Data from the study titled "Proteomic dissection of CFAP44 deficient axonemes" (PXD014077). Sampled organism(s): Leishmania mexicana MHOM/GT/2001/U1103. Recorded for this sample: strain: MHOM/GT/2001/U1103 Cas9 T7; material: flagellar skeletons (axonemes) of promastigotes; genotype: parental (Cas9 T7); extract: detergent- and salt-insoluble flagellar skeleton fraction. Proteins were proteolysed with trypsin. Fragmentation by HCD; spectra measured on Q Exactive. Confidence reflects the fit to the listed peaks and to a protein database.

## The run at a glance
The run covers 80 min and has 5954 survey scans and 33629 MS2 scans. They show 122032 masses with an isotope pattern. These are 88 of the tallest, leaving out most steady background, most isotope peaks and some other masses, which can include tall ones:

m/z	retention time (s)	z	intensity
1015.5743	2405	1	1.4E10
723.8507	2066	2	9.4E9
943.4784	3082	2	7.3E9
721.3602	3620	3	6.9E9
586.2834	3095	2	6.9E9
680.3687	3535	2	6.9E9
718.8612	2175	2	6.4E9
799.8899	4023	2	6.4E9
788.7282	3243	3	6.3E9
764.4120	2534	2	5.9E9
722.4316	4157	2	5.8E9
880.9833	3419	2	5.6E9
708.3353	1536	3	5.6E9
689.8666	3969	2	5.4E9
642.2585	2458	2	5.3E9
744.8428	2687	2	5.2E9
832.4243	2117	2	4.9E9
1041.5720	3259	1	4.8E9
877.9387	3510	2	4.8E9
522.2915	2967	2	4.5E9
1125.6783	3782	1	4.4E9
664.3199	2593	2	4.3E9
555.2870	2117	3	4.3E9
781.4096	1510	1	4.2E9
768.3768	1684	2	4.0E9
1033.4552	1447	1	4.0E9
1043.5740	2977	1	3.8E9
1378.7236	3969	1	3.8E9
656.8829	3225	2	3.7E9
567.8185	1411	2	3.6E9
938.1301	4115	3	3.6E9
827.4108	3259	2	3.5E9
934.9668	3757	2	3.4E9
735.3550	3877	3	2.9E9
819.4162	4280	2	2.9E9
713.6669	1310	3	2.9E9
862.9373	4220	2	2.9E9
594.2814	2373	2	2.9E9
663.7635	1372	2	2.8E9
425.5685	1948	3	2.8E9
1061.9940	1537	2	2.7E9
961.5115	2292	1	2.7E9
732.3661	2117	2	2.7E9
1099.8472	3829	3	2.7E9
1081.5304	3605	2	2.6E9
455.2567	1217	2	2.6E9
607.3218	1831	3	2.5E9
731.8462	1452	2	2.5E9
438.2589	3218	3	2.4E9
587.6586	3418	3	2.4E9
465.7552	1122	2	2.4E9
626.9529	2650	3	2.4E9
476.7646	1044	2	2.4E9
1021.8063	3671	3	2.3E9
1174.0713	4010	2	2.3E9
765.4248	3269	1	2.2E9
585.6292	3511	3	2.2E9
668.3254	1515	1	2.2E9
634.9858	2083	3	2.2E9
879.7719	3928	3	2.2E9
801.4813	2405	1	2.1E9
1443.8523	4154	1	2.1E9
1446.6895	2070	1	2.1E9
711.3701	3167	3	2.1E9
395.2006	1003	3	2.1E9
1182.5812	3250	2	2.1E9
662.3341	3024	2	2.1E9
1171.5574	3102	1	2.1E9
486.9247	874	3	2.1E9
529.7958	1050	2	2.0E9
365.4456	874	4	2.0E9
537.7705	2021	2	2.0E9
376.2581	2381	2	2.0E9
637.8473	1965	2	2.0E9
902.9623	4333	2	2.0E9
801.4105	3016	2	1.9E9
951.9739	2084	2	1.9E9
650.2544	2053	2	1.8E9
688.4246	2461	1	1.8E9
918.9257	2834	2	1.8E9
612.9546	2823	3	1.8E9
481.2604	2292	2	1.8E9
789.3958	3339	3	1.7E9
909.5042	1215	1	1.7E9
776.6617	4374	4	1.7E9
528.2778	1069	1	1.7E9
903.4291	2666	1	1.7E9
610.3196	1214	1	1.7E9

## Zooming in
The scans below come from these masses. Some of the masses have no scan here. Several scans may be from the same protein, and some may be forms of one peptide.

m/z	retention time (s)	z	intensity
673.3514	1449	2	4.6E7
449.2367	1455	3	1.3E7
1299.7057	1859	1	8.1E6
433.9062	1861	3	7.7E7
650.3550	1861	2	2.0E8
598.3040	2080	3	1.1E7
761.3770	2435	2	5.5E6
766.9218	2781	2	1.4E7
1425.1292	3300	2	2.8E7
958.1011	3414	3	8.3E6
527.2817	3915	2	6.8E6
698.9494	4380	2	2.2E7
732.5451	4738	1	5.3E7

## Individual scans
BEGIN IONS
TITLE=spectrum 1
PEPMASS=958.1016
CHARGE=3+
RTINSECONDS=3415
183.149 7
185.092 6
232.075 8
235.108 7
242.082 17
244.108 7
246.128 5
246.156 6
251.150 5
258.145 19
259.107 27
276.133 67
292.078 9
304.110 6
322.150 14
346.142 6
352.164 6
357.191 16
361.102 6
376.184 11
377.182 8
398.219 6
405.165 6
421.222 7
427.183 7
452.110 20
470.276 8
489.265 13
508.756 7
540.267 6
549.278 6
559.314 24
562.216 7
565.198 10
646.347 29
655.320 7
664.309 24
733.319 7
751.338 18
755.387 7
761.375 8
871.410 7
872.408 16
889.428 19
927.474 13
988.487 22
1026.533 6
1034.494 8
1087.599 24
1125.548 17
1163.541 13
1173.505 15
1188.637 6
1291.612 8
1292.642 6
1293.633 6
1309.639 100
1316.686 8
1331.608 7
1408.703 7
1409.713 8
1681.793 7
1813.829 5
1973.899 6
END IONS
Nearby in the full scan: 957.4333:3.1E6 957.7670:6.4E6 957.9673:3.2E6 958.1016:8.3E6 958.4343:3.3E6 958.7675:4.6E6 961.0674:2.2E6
Annotation: 559.314 -> y5+; 646.347 -> y6+ +S; 761.375 -> y7+ +D; 889.428 -> y8+ +Q; 988.487 -> y9+ +V; 1125.548 -> y10+ +H; 1309.639 -> y12+ +PS; 655.320 -> y12++; 1408.703 -> y13+ +V; 1681.793 -> y15+ +C[+57.0215]L; 276.133 -> b2+ +FQ; 377.182 -> b3+ +T; 258.145 -> y2-H2O+; 871.410 -> y8-H2O+; 872.408 -> y8-NH3+; 1291.612 -> y12-H2O+; 259.107 -> b2-NH3+; 562.216 -> b5-NH3+; 185.092 -> int. PS; 232.075 -> int. AC[+57.0215]; 292.078 -> int. C[+57.0215]M; 322.150 -> int. PSH; 405.165 -> int. MC[+57.0215]L; 421.222 -> int. VPSH; 452.110 -> int. C[+57.0215]MC[+57.0215]; 549.278 -> int. PSHVQ; 1409.713 -> y13+ iso1
Best candidate: FQTSDFTAC[+57.0215]MC[+57.0215]LVPSHVQDSPSVEK isolated at M+2
Estimated probability: 0.90

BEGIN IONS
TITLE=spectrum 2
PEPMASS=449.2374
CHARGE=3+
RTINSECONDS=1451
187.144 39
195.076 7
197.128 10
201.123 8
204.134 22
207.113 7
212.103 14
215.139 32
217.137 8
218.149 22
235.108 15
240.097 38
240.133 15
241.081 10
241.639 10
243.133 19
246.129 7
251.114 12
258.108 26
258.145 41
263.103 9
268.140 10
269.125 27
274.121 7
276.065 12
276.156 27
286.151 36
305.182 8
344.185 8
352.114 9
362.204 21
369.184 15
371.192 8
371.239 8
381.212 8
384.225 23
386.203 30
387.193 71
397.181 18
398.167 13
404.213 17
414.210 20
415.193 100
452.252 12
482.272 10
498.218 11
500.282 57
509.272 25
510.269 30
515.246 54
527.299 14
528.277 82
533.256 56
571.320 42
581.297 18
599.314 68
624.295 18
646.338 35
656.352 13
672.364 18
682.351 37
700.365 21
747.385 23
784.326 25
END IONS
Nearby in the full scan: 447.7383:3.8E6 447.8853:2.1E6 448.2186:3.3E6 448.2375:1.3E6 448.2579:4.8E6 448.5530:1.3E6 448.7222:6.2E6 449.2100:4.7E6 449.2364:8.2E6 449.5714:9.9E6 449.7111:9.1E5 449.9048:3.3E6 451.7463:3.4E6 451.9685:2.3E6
Annotation: 276.156 -> y2+ +EK; 404.213 -> y3+ +Q; 533.256 -> y4+ +E; 646.338 -> y5+ +L; 747.385 -> y6+ +T; 286.151 -> b2+ +ER; 415.193 -> b3+ +E; 528.277 -> b4+ +I; 599.314 -> b5+ +A; 700.365 -> b6+ +T; 258.145 -> y2-H2O+; 386.203 -> y3-H2O+; 515.246 -> y4-H2O+; 268.140 -> b2-H2O+; 269.125 -> b2-NH3+; 397.181 -> b3-H2O+; 398.167 -> b3-NH3+; 510.269 -> b4-H2O+; 581.297 -> b5-H2O+; 682.351 -> b6-H2O+; 500.282 -> a4+; 571.320 -> a5+; 672.364 -> a6+; 187.144 -> int. TL-CO; 197.128 -> int. TL-H2O; 215.139 -> int. TL; 240.097 -> int. EQ-H2O; 243.133 -> int. EI; 258.108 -> int. EQ; 371.192 -> int. LEQ
Best candidate: EREIATLEQEK
Estimated probability: 0.99
Probably mixed in: LC[+57.0215]DFGSAK, charge 2, m/z 449.21; its peaks: 218.149 -> y2+; 274.121 -> b2+; 305.182 -> y3+; 362.204 -> y4+; 509.272 -> y5+; 624.295 -> y6+; 784.326 -> y7+

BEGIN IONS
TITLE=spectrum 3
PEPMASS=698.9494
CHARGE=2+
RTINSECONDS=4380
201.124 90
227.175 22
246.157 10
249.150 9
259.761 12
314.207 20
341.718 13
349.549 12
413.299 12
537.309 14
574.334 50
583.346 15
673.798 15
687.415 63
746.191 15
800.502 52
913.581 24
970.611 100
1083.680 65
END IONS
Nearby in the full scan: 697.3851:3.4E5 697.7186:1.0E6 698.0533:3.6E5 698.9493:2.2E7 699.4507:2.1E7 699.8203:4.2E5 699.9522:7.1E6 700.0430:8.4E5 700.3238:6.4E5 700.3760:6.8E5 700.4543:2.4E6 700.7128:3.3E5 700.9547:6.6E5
Annotation: 246.157 -> y2+ +AR; 574.334 -> y5+ +QSL; 687.415 -> y6+ +L; 800.502 -> y7+ +L; 913.581 -> y8+ +I; 970.611 -> y9+ +G; 1083.680 -> y10+ +L; 201.124 -> b2+ +SL; 314.207 -> b3+ +L; 227.175 -> int. LL
Best candidate: SLLLGILLQSLAR
Estimated probability: 0.99

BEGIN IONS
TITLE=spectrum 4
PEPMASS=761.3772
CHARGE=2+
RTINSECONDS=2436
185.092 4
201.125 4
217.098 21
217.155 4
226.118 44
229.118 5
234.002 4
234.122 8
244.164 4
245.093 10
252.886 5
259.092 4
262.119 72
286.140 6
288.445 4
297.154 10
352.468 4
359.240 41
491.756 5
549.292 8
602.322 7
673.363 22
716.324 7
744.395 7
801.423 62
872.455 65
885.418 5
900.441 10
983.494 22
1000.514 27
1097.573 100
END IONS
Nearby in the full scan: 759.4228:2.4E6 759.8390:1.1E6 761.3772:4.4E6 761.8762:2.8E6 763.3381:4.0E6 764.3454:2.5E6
Annotation: 359.240 -> y3+ +AIR; 602.322 -> y5+ +QD; 673.363 -> y6+ +A; 744.395 -> y7+ +A; 801.423 -> y8+ +G; 872.455 -> y9+ +A; 1000.514 -> y10+ +Q; 1097.573 -> y11+ +P; 549.292 -> y11++; 262.119 -> b2+ +FN; 983.494 -> y10-NH3+; 491.756 -> y10-H2O++; 245.093 -> b2-NH3+; 234.122 -> a2+; 226.118 -> int. PQ; 297.154 -> int. PQA
Best candidate: FNYPQAGAAQDAIR
Estimated probability: 0.99

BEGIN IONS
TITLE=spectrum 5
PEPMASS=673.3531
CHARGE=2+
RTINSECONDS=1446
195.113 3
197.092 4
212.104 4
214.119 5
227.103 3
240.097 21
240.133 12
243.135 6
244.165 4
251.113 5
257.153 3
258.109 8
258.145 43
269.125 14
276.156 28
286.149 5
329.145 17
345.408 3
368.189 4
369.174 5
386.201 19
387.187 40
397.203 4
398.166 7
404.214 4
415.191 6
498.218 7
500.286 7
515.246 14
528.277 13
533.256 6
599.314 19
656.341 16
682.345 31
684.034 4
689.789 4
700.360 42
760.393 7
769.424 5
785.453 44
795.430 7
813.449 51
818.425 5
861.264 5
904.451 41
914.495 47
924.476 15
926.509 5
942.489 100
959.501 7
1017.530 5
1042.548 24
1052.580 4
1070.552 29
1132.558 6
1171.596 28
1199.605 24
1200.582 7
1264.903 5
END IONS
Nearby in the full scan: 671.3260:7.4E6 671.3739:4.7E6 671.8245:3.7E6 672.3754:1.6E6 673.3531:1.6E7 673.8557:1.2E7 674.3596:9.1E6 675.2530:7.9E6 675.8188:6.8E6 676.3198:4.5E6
The same neutral mass as scan 2, at another charge and at about the same time. The peaks in common include scan 2's b2+, b3+, b4+, b5+, b6+, y2+, y3+ and y4+.
Annotation: 276.156 -> y2+ +EK; 404.214 -> y3+ +Q; 533.256 -> y4+ +E; 818.425 -> y7+ +ATL; 286.149 -> b2+ +ER; 415.191 -> b3+ +E; 528.277 -> b4+ +I; 599.314 -> b5+ +A; 700.360 -> b6+ +T; 813.449 -> b7+ +L; 942.489 -> b8+ +E; 1070.552 -> b9+ +Q; 1199.605 -> b10+ +E; 258.145 -> y2-H2O+; 386.201 -> y3-H2O+; 387.187 -> y3-NH3+; 515.246 -> y4-H2O+; 914.495 -> y8-NH3+; 1042.548 -> y9-H2O+; 269.125 -> b2-NH3+; 398.166 -> b3-NH3+; 682.345 -> b6-H2O+; 795.430 -> b7-H2O+; 924.476 -> b8-H2O+; 500.286 -> a4+; 785.453 -> a7+; 1171.596 -> a10+; 240.097 -> int. EQ-H2O; 243.135 -> int. EI; 258.109 -> int. EQ
Best candidate: EREIATLEQEK
Estimated probability: 0.99
Probably mixed in: VNDIGSSQGEAIR, charge 2, m/z 673.34; its peaks: 214.119 -> b2+; 329.145 -> b3+; 760.393 -> y7+; 904.451 -> y9+; 1017.530 -> y10+; 1132.558 -> y11+

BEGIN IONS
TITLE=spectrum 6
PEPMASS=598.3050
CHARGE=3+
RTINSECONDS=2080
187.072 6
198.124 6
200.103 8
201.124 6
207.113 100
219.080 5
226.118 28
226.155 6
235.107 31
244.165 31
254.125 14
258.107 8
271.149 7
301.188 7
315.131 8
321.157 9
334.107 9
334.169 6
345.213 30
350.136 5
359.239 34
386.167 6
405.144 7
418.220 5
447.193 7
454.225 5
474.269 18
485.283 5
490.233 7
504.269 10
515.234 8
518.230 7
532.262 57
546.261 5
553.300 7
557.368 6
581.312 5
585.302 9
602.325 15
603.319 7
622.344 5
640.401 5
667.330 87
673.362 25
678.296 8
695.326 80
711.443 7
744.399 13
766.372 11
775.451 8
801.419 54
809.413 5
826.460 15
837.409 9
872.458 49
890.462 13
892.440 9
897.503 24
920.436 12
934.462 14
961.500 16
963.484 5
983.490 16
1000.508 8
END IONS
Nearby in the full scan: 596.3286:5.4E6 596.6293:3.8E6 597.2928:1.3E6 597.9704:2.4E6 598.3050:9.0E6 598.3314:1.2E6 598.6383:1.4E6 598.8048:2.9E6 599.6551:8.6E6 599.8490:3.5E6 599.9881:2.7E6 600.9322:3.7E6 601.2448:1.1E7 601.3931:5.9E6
Annotation: 359.239 -> y3+ +AIR; 474.269 -> y4+ +D; 602.325 -> y5+ +Q; 673.362 -> y6+ +A; 744.399 -> y7+ +A; 801.419 -> y8+ +G; 872.458 -> y9+ +A; 1000.508 -> y10+ +Q; 271.149 -> b2+ +NR; 418.220 -> b3+ +F; 532.262 -> b4+ +N; 695.326 -> b5+ +Y; 920.436 -> b7+ +PQ; 585.302 -> y5-NH3+; 983.490 -> y10-NH3+; 254.125 -> b2-NH3+; 515.234 -> b4-NH3+; 678.296 -> b5-NH3+; 504.269 -> a4+; 667.330 -> a5+; 892.440 -> a7+; 187.072 -> int. DA; 198.124 -> int. PQ-CO; 200.103 -> int. QA; 226.118 -> int. PQ; 315.131 -> int. AQD; 386.167 -> int. AAQD
Best candidate: NRFNYPQAGAAQDAIR isolated at M+1
Estimated probability: 0.99

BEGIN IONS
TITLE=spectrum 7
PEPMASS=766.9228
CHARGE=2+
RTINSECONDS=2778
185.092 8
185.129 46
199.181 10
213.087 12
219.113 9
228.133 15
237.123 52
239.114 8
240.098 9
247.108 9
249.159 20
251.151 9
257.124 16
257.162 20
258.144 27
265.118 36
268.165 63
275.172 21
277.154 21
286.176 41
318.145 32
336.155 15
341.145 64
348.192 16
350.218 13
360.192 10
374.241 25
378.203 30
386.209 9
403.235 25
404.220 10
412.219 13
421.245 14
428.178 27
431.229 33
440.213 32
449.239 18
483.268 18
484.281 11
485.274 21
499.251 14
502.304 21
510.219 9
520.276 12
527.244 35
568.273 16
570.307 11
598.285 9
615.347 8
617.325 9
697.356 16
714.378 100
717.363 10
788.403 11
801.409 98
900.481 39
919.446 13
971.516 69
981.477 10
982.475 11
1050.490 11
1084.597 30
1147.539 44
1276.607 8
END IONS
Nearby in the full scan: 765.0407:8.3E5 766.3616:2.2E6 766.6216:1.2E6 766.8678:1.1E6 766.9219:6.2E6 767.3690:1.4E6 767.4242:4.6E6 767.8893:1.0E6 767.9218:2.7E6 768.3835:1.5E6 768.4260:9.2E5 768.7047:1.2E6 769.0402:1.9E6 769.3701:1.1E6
Annotation: 275.172 -> y2+ +QK; 374.241 -> y3+ +V; 502.304 -> y4+ +Q; 617.325 -> y5+ +D; 714.378 -> y6+ +P; 801.409 -> y7+ +S; 900.481 -> y8+ +V; 971.516 -> y9+ +A; 1084.597 -> y10+ +L; 185.129 -> b2+ +LA; 286.176 -> b3+ +T; 449.239 -> b4+ +Y; 257.162 -> y2-H2O+; 258.144 -> y2-NH3+; 485.274 -> y4-NH3+; 697.356 -> y6-NH3+; 268.165 -> b3-H2O+; 431.229 -> b4-H2O+; 615.347 -> b6-H2O+; 421.245 -> a4+; 185.092 -> int. SP; 213.087 -> int. PD; 228.133 -> int. QV; 237.123 -> int. TY-CO; 247.108 -> int. TY-H2O; 249.159 -> int. YL-CO; 265.118 -> int. TY; 277.154 -> int. YL; 318.145 -> int. ATY-H2O; 336.155 -> int. ATY; 341.145 -> int. PDQ; 348.192 -> int. YLA; 360.192 -> int. TYL-H2O; 378.203 -> int. TYL; 428.178 -> int. SPDQ; 440.213 -> int. PDQV; 568.273 -> int. PDQVQ
Best candidate: LATYLAVSPDQVQK
Estimated probability: 0.99

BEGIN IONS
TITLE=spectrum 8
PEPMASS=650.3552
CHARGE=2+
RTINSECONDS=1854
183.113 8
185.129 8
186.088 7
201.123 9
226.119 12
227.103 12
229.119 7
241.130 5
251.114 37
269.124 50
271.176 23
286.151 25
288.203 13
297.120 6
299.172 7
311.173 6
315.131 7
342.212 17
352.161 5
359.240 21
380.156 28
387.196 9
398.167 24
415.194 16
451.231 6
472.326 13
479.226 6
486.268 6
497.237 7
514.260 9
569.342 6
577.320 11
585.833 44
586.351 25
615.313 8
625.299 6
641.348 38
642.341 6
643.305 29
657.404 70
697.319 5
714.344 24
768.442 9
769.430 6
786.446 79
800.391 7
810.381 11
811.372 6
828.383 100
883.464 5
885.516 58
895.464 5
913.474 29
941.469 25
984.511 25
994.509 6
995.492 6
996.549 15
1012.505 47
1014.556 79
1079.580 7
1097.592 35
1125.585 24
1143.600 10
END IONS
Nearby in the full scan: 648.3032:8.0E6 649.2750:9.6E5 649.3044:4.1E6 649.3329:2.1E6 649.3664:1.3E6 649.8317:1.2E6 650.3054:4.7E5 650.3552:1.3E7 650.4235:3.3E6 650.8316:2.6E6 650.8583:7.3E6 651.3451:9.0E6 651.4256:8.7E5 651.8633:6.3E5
Annotation: 288.203 -> y2+ +LR; 359.240 -> y3+ +A; 472.326 -> y4+ +I; 657.404 -> y6+ +AN; 786.446 -> y7+ +E; 885.516 -> y8+ +V; 1014.556 -> y9+ +E; 585.833 -> y10++ +R; 286.151 -> b2+ +ER; 415.194 -> b3+ +E; 514.260 -> b4+ +V; 643.305 -> b5+ +E; 714.344 -> b6+ +A; 828.383 -> b7+ +N; 941.469 -> b8+ +I; 1012.505 -> b9+ +A; 1125.585 -> b10+ +L; 271.176 -> y2-NH3+; 342.212 -> y3-NH3+; 569.342 -> y5-NH3+; 768.442 -> y7-H2O+; 996.549 -> y9-H2O+; 577.320 -> y10-NH3++; 269.124 -> b2-NH3+; 398.167 -> b3-NH3+; 497.237 -> b4-NH3+; 625.299 -> b5-H2O+; 697.319 -> b6-NH3+; 810.381 -> b7-H2O+; 387.196 -> a3+; 486.268 -> a4+; 615.313 -> a5+; 800.391 -> a7+; 913.474 -> a8+; 984.511 -> a9+; 1097.592 -> a10+; 641.348 -> prec-H2O++; 185.129 -> int. IA; 186.088 -> int. AN; 201.123 -> int. EV-CO; 229.119 -> int. EV; 297.120 -> int. EAN-H2O; 299.172 -> int. ANI; 315.131 -> int. EAN
Best candidate: EREVEANIALR
Estimated probability: 0.99

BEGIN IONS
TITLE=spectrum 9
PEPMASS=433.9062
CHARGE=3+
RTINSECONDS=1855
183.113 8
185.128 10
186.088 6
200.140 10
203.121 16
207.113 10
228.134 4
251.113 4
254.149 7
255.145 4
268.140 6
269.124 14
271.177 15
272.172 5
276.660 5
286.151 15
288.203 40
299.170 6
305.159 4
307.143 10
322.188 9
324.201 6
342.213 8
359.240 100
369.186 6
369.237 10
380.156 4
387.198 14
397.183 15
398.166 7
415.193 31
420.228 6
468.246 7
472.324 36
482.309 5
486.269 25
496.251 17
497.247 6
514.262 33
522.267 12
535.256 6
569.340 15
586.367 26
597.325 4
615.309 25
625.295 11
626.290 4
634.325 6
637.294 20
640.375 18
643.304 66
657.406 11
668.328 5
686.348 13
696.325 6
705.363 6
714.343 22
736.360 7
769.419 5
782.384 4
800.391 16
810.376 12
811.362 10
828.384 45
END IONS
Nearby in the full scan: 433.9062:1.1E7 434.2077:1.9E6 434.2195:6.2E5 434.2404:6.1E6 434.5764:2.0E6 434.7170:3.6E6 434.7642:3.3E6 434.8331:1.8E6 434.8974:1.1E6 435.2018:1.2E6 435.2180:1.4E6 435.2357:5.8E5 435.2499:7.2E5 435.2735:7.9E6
Same neutral mass as scan 8, in a different charge state and at about the same time. The peaks in common include scan 8's b4+, b5+, b6+, b7+, y2+, y3+, y4+ and y6+.
Annotation: 288.203 -> y2+ +LR; 359.240 -> y3+ +A; 472.324 -> y4+ +I; 586.367 -> y5+ +N; 657.406 -> y6+ +A; 286.151 -> b2+ +ER; 415.193 -> b3+ +E; 514.262 -> b4+ +V; 643.304 -> b5+ +E; 714.343 -> b6+ +A; 828.384 -> b7+ +N; 271.177 -> y2-NH3+; 342.213 -> y3-NH3+; 569.340 -> y5-NH3+; 640.375 -> y6-NH3+; 769.419 -> y7-NH3+; 268.140 -> b2-H2O+; 269.124 -> b2-NH3+; 397.183 -> b3-H2O+; 398.166 -> b3-NH3+; 496.251 -> b4-H2O+; 625.295 -> b5-H2O+; 696.325 -> b6-H2O+; 810.376 -> b7-H2O+; 811.362 -> b7-NH3+; 387.198 -> a3+; 486.269 -> a4+; 615.309 -> a5+; 686.348 -> a6+; 800.391 -> a7+; 185.128 -> int. IA; 186.088 -> int. AN; 200.140 -> int. NI-CO; 228.134 -> int. NI; 299.170 -> int. ANI
Best candidate: EREVEANIALR
Estimated probability: 0.99

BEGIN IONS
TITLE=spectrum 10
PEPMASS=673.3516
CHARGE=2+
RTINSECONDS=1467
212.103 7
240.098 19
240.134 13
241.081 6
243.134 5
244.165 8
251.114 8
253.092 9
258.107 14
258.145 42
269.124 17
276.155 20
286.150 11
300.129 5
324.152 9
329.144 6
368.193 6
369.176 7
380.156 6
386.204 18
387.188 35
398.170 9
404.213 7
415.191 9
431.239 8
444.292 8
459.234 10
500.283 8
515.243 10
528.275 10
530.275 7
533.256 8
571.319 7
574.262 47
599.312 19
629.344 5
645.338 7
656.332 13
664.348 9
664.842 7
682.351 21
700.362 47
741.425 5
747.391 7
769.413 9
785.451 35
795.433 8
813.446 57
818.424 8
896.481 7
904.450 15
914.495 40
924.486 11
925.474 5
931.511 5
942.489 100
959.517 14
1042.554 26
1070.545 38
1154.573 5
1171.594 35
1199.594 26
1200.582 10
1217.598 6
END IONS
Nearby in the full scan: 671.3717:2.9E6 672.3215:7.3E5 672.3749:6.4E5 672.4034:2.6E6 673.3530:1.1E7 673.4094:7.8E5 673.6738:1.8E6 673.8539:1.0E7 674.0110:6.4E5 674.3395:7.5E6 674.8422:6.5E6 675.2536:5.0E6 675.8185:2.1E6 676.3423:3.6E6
Same neutral mass as scan 2, in a different charge state and at about the same time. Recurring here: scan 2's b3+, b4+, b5+, b6+, y2+, y3+, y4+ and y6+.
Annotation: 276.155 -> y2+ +EK; 404.213 -> y3+ +Q; 533.256 -> y4+ +E; 747.391 -> y6+ +TL; 818.424 -> y7+ +A; 931.511 -> y8+ +I; 286.150 -> b2+ +ER; 415.191 -> b3+ +E; 528.275 -> b4+ +I; 599.312 -> b5+ +A; 700.362 -> b6+ +T; 813.446 -> b7+ +L; 942.489 -> b8+ +E; 1070.545 -> b9+ +Q; 1199.594 -> b10+ +E; 258.145 -> y2-H2O+; 386.204 -> y3-H2O+; 387.188 -> y3-NH3+; 515.243 -> y4-H2O+; 269.124 -> b2-NH3+; 398.170 -> b3-NH3+; 682.351 -> b6-H2O+; 795.433 -> b7-H2O+; 924.486 -> b8-H2O+; 500.283 -> a4+; 571.319 -> a5+; 785.451 -> a7+; 914.495 -> a8+; 1042.554 -> a9+; 1171.594 -> a10+; 664.348 -> prec-H2O++; 664.842 -> prec-NH3++; 240.098 -> int. EQ-H2O; 243.134 -> int. EI; 258.107 -> int. EQ
Best candidate: EREIATLEQEK
Estimated probability: 0.99

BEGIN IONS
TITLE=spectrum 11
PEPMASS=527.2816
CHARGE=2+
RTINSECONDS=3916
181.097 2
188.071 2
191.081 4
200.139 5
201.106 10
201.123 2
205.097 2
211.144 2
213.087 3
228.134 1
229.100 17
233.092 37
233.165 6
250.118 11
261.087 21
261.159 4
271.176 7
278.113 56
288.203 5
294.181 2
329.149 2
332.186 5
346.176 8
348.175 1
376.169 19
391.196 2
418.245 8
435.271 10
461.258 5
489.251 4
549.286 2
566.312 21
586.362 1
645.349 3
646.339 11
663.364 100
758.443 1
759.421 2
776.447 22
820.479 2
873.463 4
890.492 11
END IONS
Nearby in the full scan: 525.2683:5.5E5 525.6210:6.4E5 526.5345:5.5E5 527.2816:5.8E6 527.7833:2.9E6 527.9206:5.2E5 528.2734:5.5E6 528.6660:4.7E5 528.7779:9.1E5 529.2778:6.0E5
Annotation: 288.203 -> y2+ +LR; 435.271 -> y3+ +F; 566.312 -> y4+ +M; 663.364 -> y5+ +P; 332.186 -> y5++; 776.447 -> y6+ +L; 890.492 -> y7+ +N; 278.113 -> b2+ +YN; 391.196 -> b3+ +L; 271.176 -> y2-NH3+; 418.245 -> y3-NH3+; 549.286 -> y4-NH3+; 646.339 -> y5-NH3+; 759.421 -> y6-NH3+; 873.463 -> y7-NH3+; 261.087 -> b2-NH3+; 250.118 -> a2+; 200.139 -> int. NL-CO; 201.106 -> int. PM-CO; 211.144 -> int. LP; 228.134 -> int. NL; 229.100 -> int. PM; 233.165 -> int. FL-CO; 261.159 -> int. FL; 376.169 -> int. PMF; 489.251 -> int. LPMF
Best candidate: YNLPMFLR
Estimated probability: 0.99

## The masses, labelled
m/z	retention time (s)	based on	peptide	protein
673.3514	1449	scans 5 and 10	EREIATLEQEK	Uncharacterized protein (E9B1E2)
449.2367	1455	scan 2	EREIATLEQEK	Uncharacterized protein (E9B1E2)
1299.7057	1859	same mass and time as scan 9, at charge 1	EREVEANIALR	Uncharacterized protein (E9B1E2)
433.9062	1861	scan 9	EREVEANIALR	Uncharacterized protein (E9B1E2)
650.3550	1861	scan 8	EREVEANIALR	Uncharacterized protein (E9B1E2)
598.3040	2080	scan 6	NRFNYPQAGAAQDAIR isolated at M+1	CSN8/PSMD8/EIF3K domain-containing protein (E9B2Z9)
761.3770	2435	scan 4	FNYPQAGAAQDAIR	CSN8/PSMD8/EIF3K domain-containing protein (E9B2Z9)
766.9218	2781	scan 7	LATYLAVSPDQVQK	CSN8/PSMD8/EIF3K domain-containing protein (E9B2Z9)
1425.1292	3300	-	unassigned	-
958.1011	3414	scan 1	FQTSDFTAC[+57.0215]MC[+57.0215]LVPSHVQDSPSVEK isolated at M+2	CSN8/PSMD8/EIF3K domain-containing protein (E9B2Z9)
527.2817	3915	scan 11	YNLPMFLR	CSN8/PSMD8/EIF3K domain-containing protein (E9B2Z9)
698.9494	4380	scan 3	SLLLGILLQSLAR	CSN8/PSMD8/EIF3K domain-containing protein (E9B2Z9)
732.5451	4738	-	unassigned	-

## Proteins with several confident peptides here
- Scans 1, 3, 4, 6, 7 and 11: 6 peptides of CSN8/PSMD8/EIF3K domain-containing protein (LMXM_31_2180, E9B2Z9). These scans cover residues 18-25, 40-77, 138-151 and 180-195 of its 233 residues.
- Scans 2, 5, 8, 9 and 10: 2 peptides of Uncharacterized protein (LMXM_29_3680, E9B1E2). These scans cover residues 9-30 of its 442 residues.